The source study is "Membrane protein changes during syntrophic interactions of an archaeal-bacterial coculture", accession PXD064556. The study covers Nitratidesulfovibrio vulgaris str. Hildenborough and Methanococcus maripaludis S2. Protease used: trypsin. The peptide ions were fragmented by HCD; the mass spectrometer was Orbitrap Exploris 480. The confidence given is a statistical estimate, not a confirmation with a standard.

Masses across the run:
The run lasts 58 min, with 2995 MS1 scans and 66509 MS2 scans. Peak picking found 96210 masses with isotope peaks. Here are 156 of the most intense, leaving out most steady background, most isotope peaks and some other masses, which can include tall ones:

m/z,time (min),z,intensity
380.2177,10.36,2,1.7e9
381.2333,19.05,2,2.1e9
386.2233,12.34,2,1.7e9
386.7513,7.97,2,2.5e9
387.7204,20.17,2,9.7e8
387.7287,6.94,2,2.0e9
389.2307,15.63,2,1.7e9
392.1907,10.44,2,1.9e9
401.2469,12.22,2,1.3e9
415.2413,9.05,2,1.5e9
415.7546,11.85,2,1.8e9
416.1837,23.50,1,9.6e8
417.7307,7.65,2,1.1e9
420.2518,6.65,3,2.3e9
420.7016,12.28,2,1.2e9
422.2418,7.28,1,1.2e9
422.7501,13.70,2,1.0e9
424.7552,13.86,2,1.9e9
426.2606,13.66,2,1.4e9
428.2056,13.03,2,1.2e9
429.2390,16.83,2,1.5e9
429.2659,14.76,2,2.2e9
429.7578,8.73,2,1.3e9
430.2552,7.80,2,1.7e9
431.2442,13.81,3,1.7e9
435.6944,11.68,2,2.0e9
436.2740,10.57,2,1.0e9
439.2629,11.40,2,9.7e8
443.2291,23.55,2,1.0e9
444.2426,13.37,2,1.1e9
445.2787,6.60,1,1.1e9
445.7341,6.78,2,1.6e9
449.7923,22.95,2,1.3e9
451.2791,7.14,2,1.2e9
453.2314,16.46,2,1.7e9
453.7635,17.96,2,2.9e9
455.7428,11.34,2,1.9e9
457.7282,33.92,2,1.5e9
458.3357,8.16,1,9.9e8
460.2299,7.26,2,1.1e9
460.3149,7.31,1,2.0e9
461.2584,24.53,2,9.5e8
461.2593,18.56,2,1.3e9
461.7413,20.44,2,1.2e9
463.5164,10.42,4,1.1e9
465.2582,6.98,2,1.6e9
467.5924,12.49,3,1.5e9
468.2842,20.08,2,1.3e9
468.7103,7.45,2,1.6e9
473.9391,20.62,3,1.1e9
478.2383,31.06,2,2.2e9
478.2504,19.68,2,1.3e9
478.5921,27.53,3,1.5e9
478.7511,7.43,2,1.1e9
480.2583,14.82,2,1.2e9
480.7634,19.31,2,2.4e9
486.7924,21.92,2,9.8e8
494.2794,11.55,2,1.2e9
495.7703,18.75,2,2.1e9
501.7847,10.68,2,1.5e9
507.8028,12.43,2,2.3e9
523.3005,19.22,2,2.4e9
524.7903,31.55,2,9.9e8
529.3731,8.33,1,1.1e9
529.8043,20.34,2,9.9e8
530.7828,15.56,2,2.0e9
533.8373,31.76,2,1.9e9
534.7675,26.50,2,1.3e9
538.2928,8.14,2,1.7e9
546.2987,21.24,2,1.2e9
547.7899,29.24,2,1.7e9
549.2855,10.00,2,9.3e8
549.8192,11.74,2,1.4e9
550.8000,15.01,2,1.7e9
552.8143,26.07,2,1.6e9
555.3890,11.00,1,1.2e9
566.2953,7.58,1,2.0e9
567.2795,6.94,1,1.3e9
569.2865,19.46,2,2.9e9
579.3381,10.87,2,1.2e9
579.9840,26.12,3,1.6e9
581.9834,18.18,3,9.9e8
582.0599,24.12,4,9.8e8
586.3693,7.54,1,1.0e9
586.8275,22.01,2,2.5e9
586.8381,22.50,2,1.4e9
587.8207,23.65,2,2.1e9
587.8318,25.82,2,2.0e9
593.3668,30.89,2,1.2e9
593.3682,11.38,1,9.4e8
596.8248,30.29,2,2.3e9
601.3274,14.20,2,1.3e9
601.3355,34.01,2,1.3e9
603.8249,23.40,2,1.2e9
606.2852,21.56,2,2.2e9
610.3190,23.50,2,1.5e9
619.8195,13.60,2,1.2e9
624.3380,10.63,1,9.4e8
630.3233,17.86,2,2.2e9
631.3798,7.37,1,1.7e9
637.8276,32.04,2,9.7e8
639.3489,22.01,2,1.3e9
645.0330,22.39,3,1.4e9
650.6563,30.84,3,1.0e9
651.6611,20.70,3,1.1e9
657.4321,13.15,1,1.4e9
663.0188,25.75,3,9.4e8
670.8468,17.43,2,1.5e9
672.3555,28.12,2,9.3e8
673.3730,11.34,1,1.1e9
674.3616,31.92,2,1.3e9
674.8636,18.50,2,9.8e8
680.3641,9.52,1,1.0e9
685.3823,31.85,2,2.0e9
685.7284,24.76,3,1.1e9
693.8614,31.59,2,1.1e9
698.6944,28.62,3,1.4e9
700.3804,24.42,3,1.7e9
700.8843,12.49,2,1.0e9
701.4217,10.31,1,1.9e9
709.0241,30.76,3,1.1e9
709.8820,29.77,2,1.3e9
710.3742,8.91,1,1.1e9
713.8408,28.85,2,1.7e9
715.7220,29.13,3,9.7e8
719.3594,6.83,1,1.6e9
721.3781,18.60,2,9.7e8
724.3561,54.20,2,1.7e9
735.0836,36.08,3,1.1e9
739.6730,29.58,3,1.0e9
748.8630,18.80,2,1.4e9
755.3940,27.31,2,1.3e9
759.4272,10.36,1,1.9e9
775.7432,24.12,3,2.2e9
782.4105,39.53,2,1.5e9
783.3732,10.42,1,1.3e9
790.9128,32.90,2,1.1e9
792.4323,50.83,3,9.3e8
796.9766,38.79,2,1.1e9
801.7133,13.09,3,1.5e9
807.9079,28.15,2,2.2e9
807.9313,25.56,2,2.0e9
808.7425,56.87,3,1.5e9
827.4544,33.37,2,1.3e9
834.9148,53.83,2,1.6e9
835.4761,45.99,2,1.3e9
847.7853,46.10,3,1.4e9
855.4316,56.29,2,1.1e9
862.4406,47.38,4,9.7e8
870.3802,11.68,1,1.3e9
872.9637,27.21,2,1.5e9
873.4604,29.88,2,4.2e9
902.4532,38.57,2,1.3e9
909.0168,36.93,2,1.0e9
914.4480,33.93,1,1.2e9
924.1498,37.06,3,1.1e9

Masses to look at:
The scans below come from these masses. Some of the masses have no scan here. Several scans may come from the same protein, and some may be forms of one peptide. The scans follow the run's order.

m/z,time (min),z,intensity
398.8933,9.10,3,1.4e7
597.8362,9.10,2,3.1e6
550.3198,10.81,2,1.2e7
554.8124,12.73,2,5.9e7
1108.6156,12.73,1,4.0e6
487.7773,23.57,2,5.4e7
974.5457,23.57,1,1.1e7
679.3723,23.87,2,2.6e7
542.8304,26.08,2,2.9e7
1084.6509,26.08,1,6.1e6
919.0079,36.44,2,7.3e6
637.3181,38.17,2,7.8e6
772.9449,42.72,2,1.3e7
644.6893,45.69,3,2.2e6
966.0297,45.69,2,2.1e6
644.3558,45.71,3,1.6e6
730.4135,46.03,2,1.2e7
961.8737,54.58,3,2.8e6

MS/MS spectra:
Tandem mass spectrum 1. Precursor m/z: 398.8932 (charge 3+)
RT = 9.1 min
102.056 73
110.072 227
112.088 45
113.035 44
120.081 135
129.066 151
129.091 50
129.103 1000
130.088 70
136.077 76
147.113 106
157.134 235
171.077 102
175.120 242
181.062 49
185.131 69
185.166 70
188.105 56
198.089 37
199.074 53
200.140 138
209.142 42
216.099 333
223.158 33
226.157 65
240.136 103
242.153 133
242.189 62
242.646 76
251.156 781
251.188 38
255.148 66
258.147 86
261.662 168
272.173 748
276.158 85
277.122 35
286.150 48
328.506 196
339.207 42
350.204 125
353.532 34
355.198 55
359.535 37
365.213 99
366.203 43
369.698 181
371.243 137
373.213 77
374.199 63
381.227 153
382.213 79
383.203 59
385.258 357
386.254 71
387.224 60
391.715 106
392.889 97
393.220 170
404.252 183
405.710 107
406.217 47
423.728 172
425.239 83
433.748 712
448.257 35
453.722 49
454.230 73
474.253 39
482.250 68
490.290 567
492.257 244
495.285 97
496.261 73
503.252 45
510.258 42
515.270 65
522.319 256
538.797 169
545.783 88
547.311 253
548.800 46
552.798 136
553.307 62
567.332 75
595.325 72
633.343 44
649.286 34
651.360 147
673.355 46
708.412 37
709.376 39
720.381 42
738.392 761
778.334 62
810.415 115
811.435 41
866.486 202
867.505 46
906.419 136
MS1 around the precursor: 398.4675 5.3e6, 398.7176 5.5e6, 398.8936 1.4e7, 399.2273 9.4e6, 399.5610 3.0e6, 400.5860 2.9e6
Proposed sequence: TNIKSEHIPR
P(correct): 0.99
Marked peaks: y1 175.120, y2 272.173, y3 385.258, y4 522.319, y4++ 261.662, y5 651.360, y6 738.392, y6++ 369.698, y7 866.486, y7++ 433.748, y8++ 490.290, y9++ 547.311, y9+++ 365.213, b2 216.099, b6 673.355, b7 810.415, b7++ 405.710, y2-NH3 255.148, y6-H2O 720.381, y9-NH3++ 538.797, b2-H2O 198.089, b2-NH3 199.074, a2 188.105, precursor-H2O+++ 392.889, precursor-NH3+++ 393.220, internal IK 242.189, Imm-E 102.056, Imm-H 110.072, Imm-R-NH3 112.088

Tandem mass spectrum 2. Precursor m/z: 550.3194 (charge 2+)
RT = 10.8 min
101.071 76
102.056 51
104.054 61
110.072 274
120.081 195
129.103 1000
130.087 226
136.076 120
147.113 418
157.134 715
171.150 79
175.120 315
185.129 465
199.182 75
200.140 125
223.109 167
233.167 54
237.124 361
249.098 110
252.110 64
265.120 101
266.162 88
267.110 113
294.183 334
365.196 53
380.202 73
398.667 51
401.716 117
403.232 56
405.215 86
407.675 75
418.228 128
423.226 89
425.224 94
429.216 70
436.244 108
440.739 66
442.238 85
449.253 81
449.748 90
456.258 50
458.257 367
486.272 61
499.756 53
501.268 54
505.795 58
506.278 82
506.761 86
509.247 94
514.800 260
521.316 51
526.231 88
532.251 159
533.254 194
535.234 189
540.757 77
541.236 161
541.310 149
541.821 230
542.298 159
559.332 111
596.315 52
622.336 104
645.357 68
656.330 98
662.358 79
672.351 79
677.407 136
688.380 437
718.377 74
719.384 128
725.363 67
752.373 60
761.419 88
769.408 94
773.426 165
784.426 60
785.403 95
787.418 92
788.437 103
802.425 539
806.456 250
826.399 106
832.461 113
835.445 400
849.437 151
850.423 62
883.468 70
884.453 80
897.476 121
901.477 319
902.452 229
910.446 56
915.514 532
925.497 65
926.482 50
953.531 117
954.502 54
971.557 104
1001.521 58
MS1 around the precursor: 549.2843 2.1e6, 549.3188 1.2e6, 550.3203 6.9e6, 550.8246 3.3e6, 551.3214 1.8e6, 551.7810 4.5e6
Proposed sequence: ALLNHKEFK
P(correct): 0.99
Marked peaks: y1 147.113, y2 294.183, y3 423.226, y5 688.380, y6 802.425, y6++ 401.716, y7 915.514, y7++ 458.257, y8++ 514.800, b2 185.129, b6 677.407, b7 806.456, b8 953.531, y1-H2O 129.103, y1-NH3 130.087, y3-H2O 405.215, y6-NH3 785.403, y7-H2O++ 449.253, y7-NH3++ 449.748, y8-H2O++ 505.795, a2 157.134, precursor-H2O++ 541.310, internal NH 252.110, internal HK 266.162, internal LNH 365.196, internal NHKE 509.247, Imm-E 102.056, Imm-H 110.072, Imm-F 120.081

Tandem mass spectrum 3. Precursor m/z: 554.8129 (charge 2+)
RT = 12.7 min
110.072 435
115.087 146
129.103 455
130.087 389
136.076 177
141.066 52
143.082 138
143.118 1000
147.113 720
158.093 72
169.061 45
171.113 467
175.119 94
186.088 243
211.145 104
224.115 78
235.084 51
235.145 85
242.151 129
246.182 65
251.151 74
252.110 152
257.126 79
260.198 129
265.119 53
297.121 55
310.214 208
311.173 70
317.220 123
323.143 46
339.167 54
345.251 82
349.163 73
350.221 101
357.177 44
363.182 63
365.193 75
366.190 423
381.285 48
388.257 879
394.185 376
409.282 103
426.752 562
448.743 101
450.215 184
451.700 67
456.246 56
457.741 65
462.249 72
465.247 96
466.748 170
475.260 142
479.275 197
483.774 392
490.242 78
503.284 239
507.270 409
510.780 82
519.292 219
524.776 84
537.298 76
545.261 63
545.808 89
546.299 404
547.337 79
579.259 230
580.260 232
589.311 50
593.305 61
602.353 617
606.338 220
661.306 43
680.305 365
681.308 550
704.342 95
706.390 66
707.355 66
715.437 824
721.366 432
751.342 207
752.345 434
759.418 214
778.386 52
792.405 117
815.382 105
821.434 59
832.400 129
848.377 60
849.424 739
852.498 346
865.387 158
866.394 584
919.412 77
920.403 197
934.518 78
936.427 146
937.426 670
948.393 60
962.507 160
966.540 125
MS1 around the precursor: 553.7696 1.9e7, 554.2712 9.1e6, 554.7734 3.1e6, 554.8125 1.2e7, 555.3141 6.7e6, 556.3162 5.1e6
Proposed sequence: AANHLVDAGIK
P(correct): 0.99
Marked peaks: y1 147.113, y2 260.198, y3 317.220, y4 388.257, y5 503.284, y6 602.353, y7 715.437, y8 852.498, y8++ 426.752, y9 966.540, y9++ 483.774, y10++ 519.292, b2 143.082, b3 257.126, b4 394.185, b5 507.270, b6 606.338, b7 721.366, b8 792.405, b9 849.424, b10 962.507, y1-H2O 129.103, y1-NH3 130.087, y9-NH3++ 475.260, y10-NH3++ 510.780, b5-NH3 490.242, b6-NH3 589.311, b7-NH3 704.342, b9-NH3 832.400, a2 115.087, a4 366.190, a5 479.275, a9 821.434, a10 934.518, precursor-H2O++ 545.808, precursor-NH3++ 546.299, internal AN-CO 158.093, internal AN 186.088, internal NH-CO 224.115, internal HL 251.151, internal NH 252.110, internal HLV 350.221, internal DAGI 357.177, internal NHL 365.193, internal HLVD 465.247, Imm-H 110.072
Apparently also in the isolation window: GIANATESGMR, 2+, precursor 553.77. Ions: b2 171.113, y1 175.119, b3 242.151, y3 363.182, y4 450.215, y5 579.259, y6 680.305, y7 751.342, y8 865.387, y9 936.427

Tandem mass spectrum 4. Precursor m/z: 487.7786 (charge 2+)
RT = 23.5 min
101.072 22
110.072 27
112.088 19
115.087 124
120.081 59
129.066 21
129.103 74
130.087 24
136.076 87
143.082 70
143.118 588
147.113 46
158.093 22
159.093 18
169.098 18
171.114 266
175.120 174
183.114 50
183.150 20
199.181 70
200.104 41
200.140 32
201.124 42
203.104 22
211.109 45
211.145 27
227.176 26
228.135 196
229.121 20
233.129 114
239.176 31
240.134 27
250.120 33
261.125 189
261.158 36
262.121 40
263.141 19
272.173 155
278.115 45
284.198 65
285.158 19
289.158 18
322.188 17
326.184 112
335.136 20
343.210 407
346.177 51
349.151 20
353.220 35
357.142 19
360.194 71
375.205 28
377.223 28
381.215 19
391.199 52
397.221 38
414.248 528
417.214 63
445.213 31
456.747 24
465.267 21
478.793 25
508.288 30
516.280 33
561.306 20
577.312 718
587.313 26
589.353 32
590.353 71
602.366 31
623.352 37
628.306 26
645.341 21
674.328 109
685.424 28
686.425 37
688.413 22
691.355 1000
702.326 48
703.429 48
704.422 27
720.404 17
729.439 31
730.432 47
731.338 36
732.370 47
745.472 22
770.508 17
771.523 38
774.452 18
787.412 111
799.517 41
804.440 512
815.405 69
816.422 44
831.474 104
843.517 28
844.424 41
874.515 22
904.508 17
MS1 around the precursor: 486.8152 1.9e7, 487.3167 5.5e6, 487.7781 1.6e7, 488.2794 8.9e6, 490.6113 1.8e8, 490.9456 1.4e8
Proposed sequence: GILNYAPAR
P(correct): 0.99
Marked peaks: y1 175.120, y3 343.210, y4 414.248, y5 577.312, y5++ 289.158, y6 691.355, y6++ 346.177, y7 804.440, b2 171.114, b3 284.198, b5 561.306, y1-NH3 158.093, y3-NH3 326.184, y4-NH3 397.221, y6-NH3 674.328, y7-NH3 787.412, b4-NH3 381.215, a2 143.118, internal AP 169.098, internal IL-CO 199.181, internal LN-CO 200.140, internal IL 227.176, internal LN 228.135, internal APA 240.134, internal NY-CO 250.120, internal NY 278.115, internal NYA 349.151, internal LNY 391.199, Imm-R-NH3 112.088, Imm-Y 136.076

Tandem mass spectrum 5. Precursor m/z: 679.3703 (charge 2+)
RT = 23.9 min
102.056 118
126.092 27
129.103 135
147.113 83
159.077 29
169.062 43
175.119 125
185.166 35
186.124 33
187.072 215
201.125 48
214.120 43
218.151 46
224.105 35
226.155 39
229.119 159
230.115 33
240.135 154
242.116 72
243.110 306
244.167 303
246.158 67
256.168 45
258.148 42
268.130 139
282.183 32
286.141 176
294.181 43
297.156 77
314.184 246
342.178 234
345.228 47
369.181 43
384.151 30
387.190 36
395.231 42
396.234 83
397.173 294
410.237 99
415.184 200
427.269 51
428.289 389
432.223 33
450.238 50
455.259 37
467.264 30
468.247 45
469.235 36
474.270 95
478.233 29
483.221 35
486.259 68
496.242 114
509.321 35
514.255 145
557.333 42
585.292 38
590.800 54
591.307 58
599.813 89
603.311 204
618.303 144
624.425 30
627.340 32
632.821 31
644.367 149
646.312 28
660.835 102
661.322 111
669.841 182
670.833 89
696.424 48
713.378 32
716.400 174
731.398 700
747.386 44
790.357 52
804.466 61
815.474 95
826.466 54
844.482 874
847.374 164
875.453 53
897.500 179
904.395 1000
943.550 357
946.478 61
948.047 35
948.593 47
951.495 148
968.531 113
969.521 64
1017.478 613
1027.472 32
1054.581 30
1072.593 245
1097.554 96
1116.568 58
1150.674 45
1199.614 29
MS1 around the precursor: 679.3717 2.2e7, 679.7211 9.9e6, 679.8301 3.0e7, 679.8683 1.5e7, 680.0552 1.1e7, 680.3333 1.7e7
Proposed sequence: EGVEVISSEPLAK
P(correct): 0.99
Marked peaks: y1 147.113, y2 218.151, y4 428.289, y5 557.333, y6 644.367, y7 731.398, y8 844.482, y9 943.550, y10 1072.593, b2 187.072, b3 286.141, b4 415.184, b5 514.255, b6 627.340, y1-H2O 129.103, y2-NH3 201.125, y8-H2O 826.466, y10-H2O 1054.581, b2-H2O 169.062, b3-H2O 268.130, b4-H2O 397.173, b5-H2O 496.242, a1 102.056, a2 159.077, a3 258.148, a4 387.190, a5 486.259, internal PLA 282.183
Apparently also in the isolation window: AGNVIGGGDWAADR, 2+, precursor 679.83. Ions: y1 175.119, b3 243.110, b4 342.178, y4 432.223, y5 618.303, y7 790.357, y8 847.374, y9 904.395, y10 1017.478

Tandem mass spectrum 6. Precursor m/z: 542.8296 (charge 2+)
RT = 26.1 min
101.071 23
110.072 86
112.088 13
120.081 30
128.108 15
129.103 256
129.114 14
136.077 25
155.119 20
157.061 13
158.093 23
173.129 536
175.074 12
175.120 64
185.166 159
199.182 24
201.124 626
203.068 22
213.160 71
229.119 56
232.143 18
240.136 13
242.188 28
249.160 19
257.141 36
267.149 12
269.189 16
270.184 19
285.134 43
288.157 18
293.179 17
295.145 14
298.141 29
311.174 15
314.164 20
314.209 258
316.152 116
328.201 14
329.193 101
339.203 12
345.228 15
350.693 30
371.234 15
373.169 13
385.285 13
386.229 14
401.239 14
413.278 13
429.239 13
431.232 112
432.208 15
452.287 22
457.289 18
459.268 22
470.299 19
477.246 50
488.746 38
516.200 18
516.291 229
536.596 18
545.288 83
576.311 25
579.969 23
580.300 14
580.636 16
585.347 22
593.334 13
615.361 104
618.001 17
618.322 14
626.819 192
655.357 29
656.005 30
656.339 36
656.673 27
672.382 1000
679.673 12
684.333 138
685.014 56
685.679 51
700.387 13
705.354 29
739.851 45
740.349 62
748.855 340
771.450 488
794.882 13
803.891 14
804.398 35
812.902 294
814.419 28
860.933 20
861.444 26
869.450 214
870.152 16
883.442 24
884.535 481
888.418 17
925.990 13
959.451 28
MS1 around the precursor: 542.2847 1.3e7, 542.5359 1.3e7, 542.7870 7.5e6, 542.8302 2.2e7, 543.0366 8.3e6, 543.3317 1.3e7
Proposed sequence: TVLVGVGNLGR
P(correct): 0.99
Marked peaks: y1 175.120, y2 232.143, y3 345.228, y4 459.268, y5 516.291, y6 615.361, y7 672.382, y8 771.450, y8++ 386.229, y9 884.535, b2 201.124, b3 314.209, b4 413.278, b5 470.299, y1-NH3 158.093, y3-NH3 328.201, y7-NH3 655.357, b5-H2O 452.287, a2 173.129, a4 385.285, internal VL-CO 185.166, internal VL 213.160, internal LVG 270.184, Imm-R-NH3 112.088, Imm-R 129.114
Apparently also in the isolation window: LSDILKEDYIDREVGSGTR, 4+, precursor 542.28. Ions: b3 316.152, b4 429.239, y5 477.246, y6 576.311, y7 705.354

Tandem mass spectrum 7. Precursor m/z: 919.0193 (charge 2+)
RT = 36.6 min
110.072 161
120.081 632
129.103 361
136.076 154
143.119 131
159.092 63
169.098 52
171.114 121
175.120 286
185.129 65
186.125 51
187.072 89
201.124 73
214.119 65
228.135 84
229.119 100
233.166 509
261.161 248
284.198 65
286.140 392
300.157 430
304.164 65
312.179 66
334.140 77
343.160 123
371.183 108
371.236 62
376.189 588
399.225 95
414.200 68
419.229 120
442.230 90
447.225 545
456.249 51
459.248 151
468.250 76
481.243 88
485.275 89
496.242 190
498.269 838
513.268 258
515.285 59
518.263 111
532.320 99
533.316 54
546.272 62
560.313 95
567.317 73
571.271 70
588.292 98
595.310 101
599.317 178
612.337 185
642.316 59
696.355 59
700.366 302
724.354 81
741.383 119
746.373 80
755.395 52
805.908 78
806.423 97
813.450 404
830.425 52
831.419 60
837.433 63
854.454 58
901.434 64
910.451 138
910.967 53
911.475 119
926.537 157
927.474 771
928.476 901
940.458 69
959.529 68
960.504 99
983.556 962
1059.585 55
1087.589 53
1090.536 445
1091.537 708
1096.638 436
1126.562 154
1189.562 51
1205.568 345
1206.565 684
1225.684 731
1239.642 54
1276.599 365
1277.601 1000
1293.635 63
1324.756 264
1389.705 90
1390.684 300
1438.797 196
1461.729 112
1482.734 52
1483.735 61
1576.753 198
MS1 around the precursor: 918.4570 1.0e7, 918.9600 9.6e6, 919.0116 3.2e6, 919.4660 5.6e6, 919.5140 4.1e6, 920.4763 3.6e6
Proposed sequence: VADLNVEIGIITTPPER
P(correct): 0.90
Marked peaks: y1 175.120, y2 304.164, y4 498.269, y5 599.317, y6 700.366, y7 813.450, y8 926.537, y9 983.556, y10 1096.638, y11 1225.684, y12 1324.756, y13 1438.797, b2 171.114, b3 286.140, b4 399.225, b5 513.268, b6 612.337, b7 741.383, y4-NH3 481.243, b5-NH3 496.242, b6-NH3 595.310, b7-NH3 724.354, b8-NH3 837.433, a2 143.119, a5 485.275, internal IGI 284.198, internal ADL 300.157, internal DLN 343.160, internal ADLN 414.200, internal DLNV 442.230, internal LNVE 456.249
Apparently also in the isolation window: FIDALADYPELEFHR, 2+, precursor 918.46. Ions: b2 261.161, y2 312.179, b3 376.189, b4 447.225, y3 459.248, b5 560.313, y4 588.292, b7 746.373, y6 830.425, y7 927.474, y8 1090.536, y9 1205.568, y10 1276.599

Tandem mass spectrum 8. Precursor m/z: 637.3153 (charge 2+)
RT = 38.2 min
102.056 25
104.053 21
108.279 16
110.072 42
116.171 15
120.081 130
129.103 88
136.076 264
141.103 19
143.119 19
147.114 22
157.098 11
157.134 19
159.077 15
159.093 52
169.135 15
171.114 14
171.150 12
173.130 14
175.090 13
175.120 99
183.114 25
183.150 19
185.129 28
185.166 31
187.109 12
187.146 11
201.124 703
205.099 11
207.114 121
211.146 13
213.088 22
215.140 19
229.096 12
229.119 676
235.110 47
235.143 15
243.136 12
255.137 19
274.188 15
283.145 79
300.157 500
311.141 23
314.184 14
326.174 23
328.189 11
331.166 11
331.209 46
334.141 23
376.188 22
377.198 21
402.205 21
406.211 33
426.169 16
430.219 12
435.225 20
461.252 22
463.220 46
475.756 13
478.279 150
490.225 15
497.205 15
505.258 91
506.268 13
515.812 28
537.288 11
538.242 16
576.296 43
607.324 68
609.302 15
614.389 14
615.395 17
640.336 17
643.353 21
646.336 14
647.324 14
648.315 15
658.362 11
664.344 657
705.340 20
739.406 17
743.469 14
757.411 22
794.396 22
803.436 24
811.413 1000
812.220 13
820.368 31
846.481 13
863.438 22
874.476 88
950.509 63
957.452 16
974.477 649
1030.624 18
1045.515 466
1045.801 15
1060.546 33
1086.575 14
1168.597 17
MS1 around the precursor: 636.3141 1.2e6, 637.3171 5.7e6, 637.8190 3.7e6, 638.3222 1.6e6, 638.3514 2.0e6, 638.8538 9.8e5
Proposed sequence: DLAYFGEFGVR
P(correct): 0.99
Marked peaks: y1 175.120, y2 274.188, y3 331.209, y4 478.279, y5 607.324, y6 664.344, y7 811.413, y7++ 406.211, y8 974.477, y9 1045.515, b2 229.119, b3 300.157, b4 463.220, y3-NH3 314.184, y4-NH3 461.252, y6-H2O 646.336, y6-NH3 647.324, y8-NH3 957.452, a2 201.124, a4 435.225, internal GV-CO 129.103, internal GV 157.098, internal LA-CO 157.134, internal LA 185.129, internal FG 205.099, internal AY-CO 207.114, internal AY 235.110, internal YF-CO 283.145, internal YF 311.141, internal FGE 334.141, internal YFGE 497.205, Imm-E 102.056, Imm-F 120.081, Imm-Y 136.076

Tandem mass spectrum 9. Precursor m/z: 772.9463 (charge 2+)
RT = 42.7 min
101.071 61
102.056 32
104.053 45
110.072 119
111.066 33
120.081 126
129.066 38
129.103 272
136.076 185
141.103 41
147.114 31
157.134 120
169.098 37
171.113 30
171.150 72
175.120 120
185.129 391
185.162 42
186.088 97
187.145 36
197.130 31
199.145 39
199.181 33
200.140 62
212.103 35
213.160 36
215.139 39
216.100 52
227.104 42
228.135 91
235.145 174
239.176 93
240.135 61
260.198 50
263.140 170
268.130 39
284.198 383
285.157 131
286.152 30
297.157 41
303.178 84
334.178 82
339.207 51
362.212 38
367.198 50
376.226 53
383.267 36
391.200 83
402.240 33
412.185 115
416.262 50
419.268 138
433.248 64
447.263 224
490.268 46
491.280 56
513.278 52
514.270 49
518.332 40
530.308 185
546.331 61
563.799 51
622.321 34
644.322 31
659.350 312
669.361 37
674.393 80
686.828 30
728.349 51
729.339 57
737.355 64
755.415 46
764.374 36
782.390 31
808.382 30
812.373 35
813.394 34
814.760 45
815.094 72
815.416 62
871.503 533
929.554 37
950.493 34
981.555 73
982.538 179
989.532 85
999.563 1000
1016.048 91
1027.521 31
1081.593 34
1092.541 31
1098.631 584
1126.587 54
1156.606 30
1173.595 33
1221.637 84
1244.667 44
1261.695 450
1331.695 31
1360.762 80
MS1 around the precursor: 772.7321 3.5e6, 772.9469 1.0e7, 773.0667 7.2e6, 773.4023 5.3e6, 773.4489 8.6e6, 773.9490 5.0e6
Proposed sequence: LAVYVQVLENLQR
P(correct): 0.99
Marked peaks: y1 175.120, y2 303.178, y3 416.262, y4 530.308, y5 659.350, y7 871.503, y8 999.563, y9 1098.631, y10 1261.695, y11 1360.762, b2 185.129, b3 284.198, b4 447.263, b5 546.331, b6 674.393, y2-NH3 286.152, y4-NH3 513.278, y6-NH3 755.415, y8-H2O 981.555, y8-NH3 982.538, y8-H2O++ 491.280, y10-NH3 1244.667, a2 157.134, a4 419.268, a5 518.332, internal AV 171.113, internal VQ-CO 200.140, internal VL 213.160, internal VQ 228.135, internal VY-CO 235.145, internal VY 263.140, internal AVY 334.178, internal YVQ 391.200, internal AVYV 433.248, internal VYVQ 490.268, Imm-Q 101.071, Imm-E 102.056, Imm-Y 136.076

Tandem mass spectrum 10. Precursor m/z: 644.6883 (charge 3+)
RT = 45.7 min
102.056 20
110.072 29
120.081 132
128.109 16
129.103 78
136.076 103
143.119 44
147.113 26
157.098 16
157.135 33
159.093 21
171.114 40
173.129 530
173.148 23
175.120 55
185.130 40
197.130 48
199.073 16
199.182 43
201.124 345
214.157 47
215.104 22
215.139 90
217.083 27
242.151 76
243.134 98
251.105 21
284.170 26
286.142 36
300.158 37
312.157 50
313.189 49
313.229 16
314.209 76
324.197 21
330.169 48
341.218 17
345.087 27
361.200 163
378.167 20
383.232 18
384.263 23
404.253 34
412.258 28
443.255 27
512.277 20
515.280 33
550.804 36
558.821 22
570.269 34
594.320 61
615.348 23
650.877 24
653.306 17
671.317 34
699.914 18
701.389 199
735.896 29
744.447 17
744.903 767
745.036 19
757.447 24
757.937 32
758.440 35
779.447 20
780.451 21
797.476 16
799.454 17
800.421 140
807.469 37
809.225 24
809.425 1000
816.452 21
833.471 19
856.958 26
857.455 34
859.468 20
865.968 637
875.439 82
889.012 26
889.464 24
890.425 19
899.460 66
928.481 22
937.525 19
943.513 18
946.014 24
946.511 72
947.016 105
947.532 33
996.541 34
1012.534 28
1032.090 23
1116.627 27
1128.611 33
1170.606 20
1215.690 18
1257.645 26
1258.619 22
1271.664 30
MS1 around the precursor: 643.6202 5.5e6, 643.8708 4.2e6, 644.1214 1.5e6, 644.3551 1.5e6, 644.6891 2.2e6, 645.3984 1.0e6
Proposed sequence: SLIESITSALGVNREWR with an M+1 precursor
P(correct): 0.99
Marked peaks: y1 175.120, y2 361.200, y8++ 515.280, y9++ 550.804, y10++ 594.320, y12++ 701.389, y13++ 744.903, y14++ 809.425, y15++ 865.968, b2 201.124, b3 314.209, b4 443.255, y7-NH3 899.460, y8-NH3 1012.534, y10-NH3 1170.606, y11-NH3 1271.664, y13-H2O++ 735.896, y14-H2O++ 800.421, y15-H2O++ 856.958, y15-NH3++ 857.455, b5-H2O 512.277, a2 173.129, internal GV-CO 129.103, internal LG-CO 143.119, internal GV 157.098, internal AL-CO 157.135, internal LG 171.114, internal AL 185.130, internal IT-H2O 197.130, internal ES-H2O 199.073, internal IT 215.139, internal ES 217.083, internal ALG 242.151, internal IE 243.134, internal IES-H2O 312.157, internal IES 330.169, internal ALGV 341.218, Imm-E 102.056, Imm-W 159.093

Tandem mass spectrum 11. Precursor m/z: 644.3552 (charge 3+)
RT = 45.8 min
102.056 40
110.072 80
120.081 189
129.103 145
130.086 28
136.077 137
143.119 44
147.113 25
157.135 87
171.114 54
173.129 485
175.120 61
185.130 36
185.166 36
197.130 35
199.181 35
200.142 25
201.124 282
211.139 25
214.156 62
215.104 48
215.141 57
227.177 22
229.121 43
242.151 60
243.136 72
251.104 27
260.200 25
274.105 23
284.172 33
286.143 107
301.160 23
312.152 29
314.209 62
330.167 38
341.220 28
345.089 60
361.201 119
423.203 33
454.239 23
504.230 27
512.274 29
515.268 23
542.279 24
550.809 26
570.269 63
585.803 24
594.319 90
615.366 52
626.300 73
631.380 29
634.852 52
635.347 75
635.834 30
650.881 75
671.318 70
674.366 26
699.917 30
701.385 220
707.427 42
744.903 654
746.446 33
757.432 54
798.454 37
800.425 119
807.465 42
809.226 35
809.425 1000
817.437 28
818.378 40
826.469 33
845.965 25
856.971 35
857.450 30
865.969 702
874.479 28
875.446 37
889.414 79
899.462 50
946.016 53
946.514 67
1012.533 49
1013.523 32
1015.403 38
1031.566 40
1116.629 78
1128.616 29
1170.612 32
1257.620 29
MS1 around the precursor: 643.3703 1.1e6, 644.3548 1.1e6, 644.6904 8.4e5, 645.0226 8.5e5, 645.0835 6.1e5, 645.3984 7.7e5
Proposed sequence: SLIESITSALGVNREWR
P(correct): 0.99
Marked peaks: y1 175.120, y2 361.201, y9++ 550.809, y10++ 594.319, y12++ 701.385, y13++ 744.903, y14++ 809.425, y15++ 865.969, b2 201.124, b3 314.209, y7-NH3 899.462, y8-NH3 1012.533, y10-NH3 1170.612, y10-NH3++ 585.803, y11-H2O++ 635.834, y14-H2O++ 800.425, y15-NH3++ 857.450, b5-H2O 512.274, a2 173.129, internal LG-CO 143.119, internal AL-CO 157.135, internal LG 171.114, internal AL 185.130, internal IT-H2O 197.130, internal LI-CO 199.181, internal IT 215.141, internal LI 227.177, internal ALG 242.151, internal IE 243.136, internal IES 330.167, internal ALGV 341.220, Imm-E 102.056

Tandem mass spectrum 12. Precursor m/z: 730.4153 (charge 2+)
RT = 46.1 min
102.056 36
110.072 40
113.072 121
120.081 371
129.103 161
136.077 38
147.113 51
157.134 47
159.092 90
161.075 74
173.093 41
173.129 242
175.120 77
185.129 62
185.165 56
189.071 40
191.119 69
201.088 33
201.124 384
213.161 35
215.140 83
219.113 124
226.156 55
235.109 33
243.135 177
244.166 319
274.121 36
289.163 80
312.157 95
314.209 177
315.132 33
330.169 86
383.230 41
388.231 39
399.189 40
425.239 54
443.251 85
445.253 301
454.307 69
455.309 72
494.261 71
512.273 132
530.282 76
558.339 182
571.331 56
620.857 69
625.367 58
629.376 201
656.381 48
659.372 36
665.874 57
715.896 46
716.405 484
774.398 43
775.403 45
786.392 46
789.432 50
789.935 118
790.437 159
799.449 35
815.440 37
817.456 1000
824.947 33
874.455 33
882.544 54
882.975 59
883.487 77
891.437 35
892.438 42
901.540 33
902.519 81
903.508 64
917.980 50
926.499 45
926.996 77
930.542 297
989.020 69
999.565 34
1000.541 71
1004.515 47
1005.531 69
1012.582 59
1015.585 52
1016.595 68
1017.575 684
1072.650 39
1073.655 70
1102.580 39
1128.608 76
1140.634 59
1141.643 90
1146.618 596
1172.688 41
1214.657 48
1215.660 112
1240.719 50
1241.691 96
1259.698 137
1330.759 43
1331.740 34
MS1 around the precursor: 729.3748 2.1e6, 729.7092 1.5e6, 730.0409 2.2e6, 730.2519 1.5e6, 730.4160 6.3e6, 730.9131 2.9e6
Against scan 11, this peptide measures about 471.23 Da lighter. Shared peaks include scan 11's b2, b3 and y1.
Proposed sequence: SLIESITSALGVNR
P(correct): 0.99
Marked peaks: y1 175.120, y2 289.163, y3 388.231, y4 445.253, y5 558.339, y6 629.376, y7 716.405, y8 817.456, y9 930.542, y10 1017.575, y11 1146.618, y12 1259.698, b2 201.124, b3 314.209, b4 443.251, b5 530.282, y8-H2O 799.449, y10-H2O 999.565, y10-NH3 1000.541, y11-H2O 1128.608, y12-H2O 1241.691, b4-H2O 425.239, b5-H2O 512.273, a2 173.129, internal AL-CO 157.134, internal AL 185.129, internal IT 215.140, internal IE 243.135, internal IES-H2O 312.157, internal IES 330.169, Imm-E 102.056

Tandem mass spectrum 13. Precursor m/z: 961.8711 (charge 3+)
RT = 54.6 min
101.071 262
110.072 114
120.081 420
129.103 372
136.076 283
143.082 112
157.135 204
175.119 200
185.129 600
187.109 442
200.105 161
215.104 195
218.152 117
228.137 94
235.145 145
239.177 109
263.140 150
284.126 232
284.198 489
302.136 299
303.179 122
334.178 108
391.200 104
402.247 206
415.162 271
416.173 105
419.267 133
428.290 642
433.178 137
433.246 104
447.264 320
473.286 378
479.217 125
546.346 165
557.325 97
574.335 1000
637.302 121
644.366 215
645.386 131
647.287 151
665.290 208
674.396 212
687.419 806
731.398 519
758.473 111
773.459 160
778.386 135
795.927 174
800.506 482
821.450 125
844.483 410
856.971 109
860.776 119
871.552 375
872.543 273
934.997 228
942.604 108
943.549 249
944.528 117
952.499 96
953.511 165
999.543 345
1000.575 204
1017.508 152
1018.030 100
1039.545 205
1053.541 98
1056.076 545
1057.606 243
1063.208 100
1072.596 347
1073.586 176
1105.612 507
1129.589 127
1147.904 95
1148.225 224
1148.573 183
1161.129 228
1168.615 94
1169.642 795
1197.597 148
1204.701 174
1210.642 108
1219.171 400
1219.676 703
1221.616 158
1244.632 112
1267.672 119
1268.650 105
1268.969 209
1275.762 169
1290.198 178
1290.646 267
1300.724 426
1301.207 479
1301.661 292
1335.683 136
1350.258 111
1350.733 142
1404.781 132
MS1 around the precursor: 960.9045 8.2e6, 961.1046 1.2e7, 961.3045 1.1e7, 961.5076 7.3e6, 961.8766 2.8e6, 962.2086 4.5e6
Compared with scan 9, this peptide measures about 1338.71 Da heavier. The peaks in common include scan 9's b2, b3, b4 and b6.
Proposed sequence: LAVYVQVLENLQREGVEVISSEPLAK
P(correct): 0.99
Marked peaks: y2 218.152, y4 428.290, y5 557.325, y6 644.366, y7 731.398, y8 844.483, y9 943.549, y10 1072.596, y15++ 821.450, y18++ 999.543, y19++ 1056.076, y20++ 1105.612, y21++ 1169.642, y22++ 1219.171, y23++ 1300.724, y24++ 1350.258, b2 185.129, b3 284.198, b4 447.264, b6 674.396, b7 773.459, b15++ 856.971, y1-H2O 129.103, y21-NH3++ 1161.129, b22-H2O++ 1219.676, a2 157.135, a4 419.267, internal AVY 334.178, internal YVQ 391.200, internal AVYV 433.246, Imm-Q 101.071, Imm-Y 136.076

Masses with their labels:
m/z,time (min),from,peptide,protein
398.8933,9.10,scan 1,TNIKSEHIPR,rex
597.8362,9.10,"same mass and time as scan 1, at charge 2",TNIKSEHIPR,rex
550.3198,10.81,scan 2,ALLNHKEFK,rex
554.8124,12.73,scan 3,AANHLVDAGIK,rex
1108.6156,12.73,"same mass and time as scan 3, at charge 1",AANHLVDAGIK,rex
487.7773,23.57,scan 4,GILNYAPAR,rex
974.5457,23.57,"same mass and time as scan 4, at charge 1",GILNYAPAR,rex
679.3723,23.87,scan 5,EGVEVISSEPLAK,rex
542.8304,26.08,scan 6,TVLVGVGNLGR,rex
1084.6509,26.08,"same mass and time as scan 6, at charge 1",TVLVGVGNLGR,rex
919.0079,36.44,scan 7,VADLNVEIGIITTPPER,rex
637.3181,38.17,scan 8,DLAYFGEFGVR,rex
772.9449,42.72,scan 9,LAVYVQVLENLQR,rex
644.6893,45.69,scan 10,SLIESITSALGVNREWR with an M+1 precursor,rex
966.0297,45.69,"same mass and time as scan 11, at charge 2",SLIESITSALGVNREWR,rex
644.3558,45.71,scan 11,SLIESITSALGVNREWR,rex
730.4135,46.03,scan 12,SLIESITSALGVNR,rex
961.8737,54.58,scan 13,LAVYVQVLENLQREGVEVISSEPLAK,rex

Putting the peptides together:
- Scans 1, 2, 3, 4, 5, 6, 7, 8, 9, 10, 11, 12 and 13: 12 peptides of Redox-sensing transcriptional repressor Rex (rex, Q72DL3, Nitratidesulfovibrio vulgaris). These scans cover residues 2-11, 17-42, 54-64, 72-108, 144-160 and 164-183 of its 214 residues.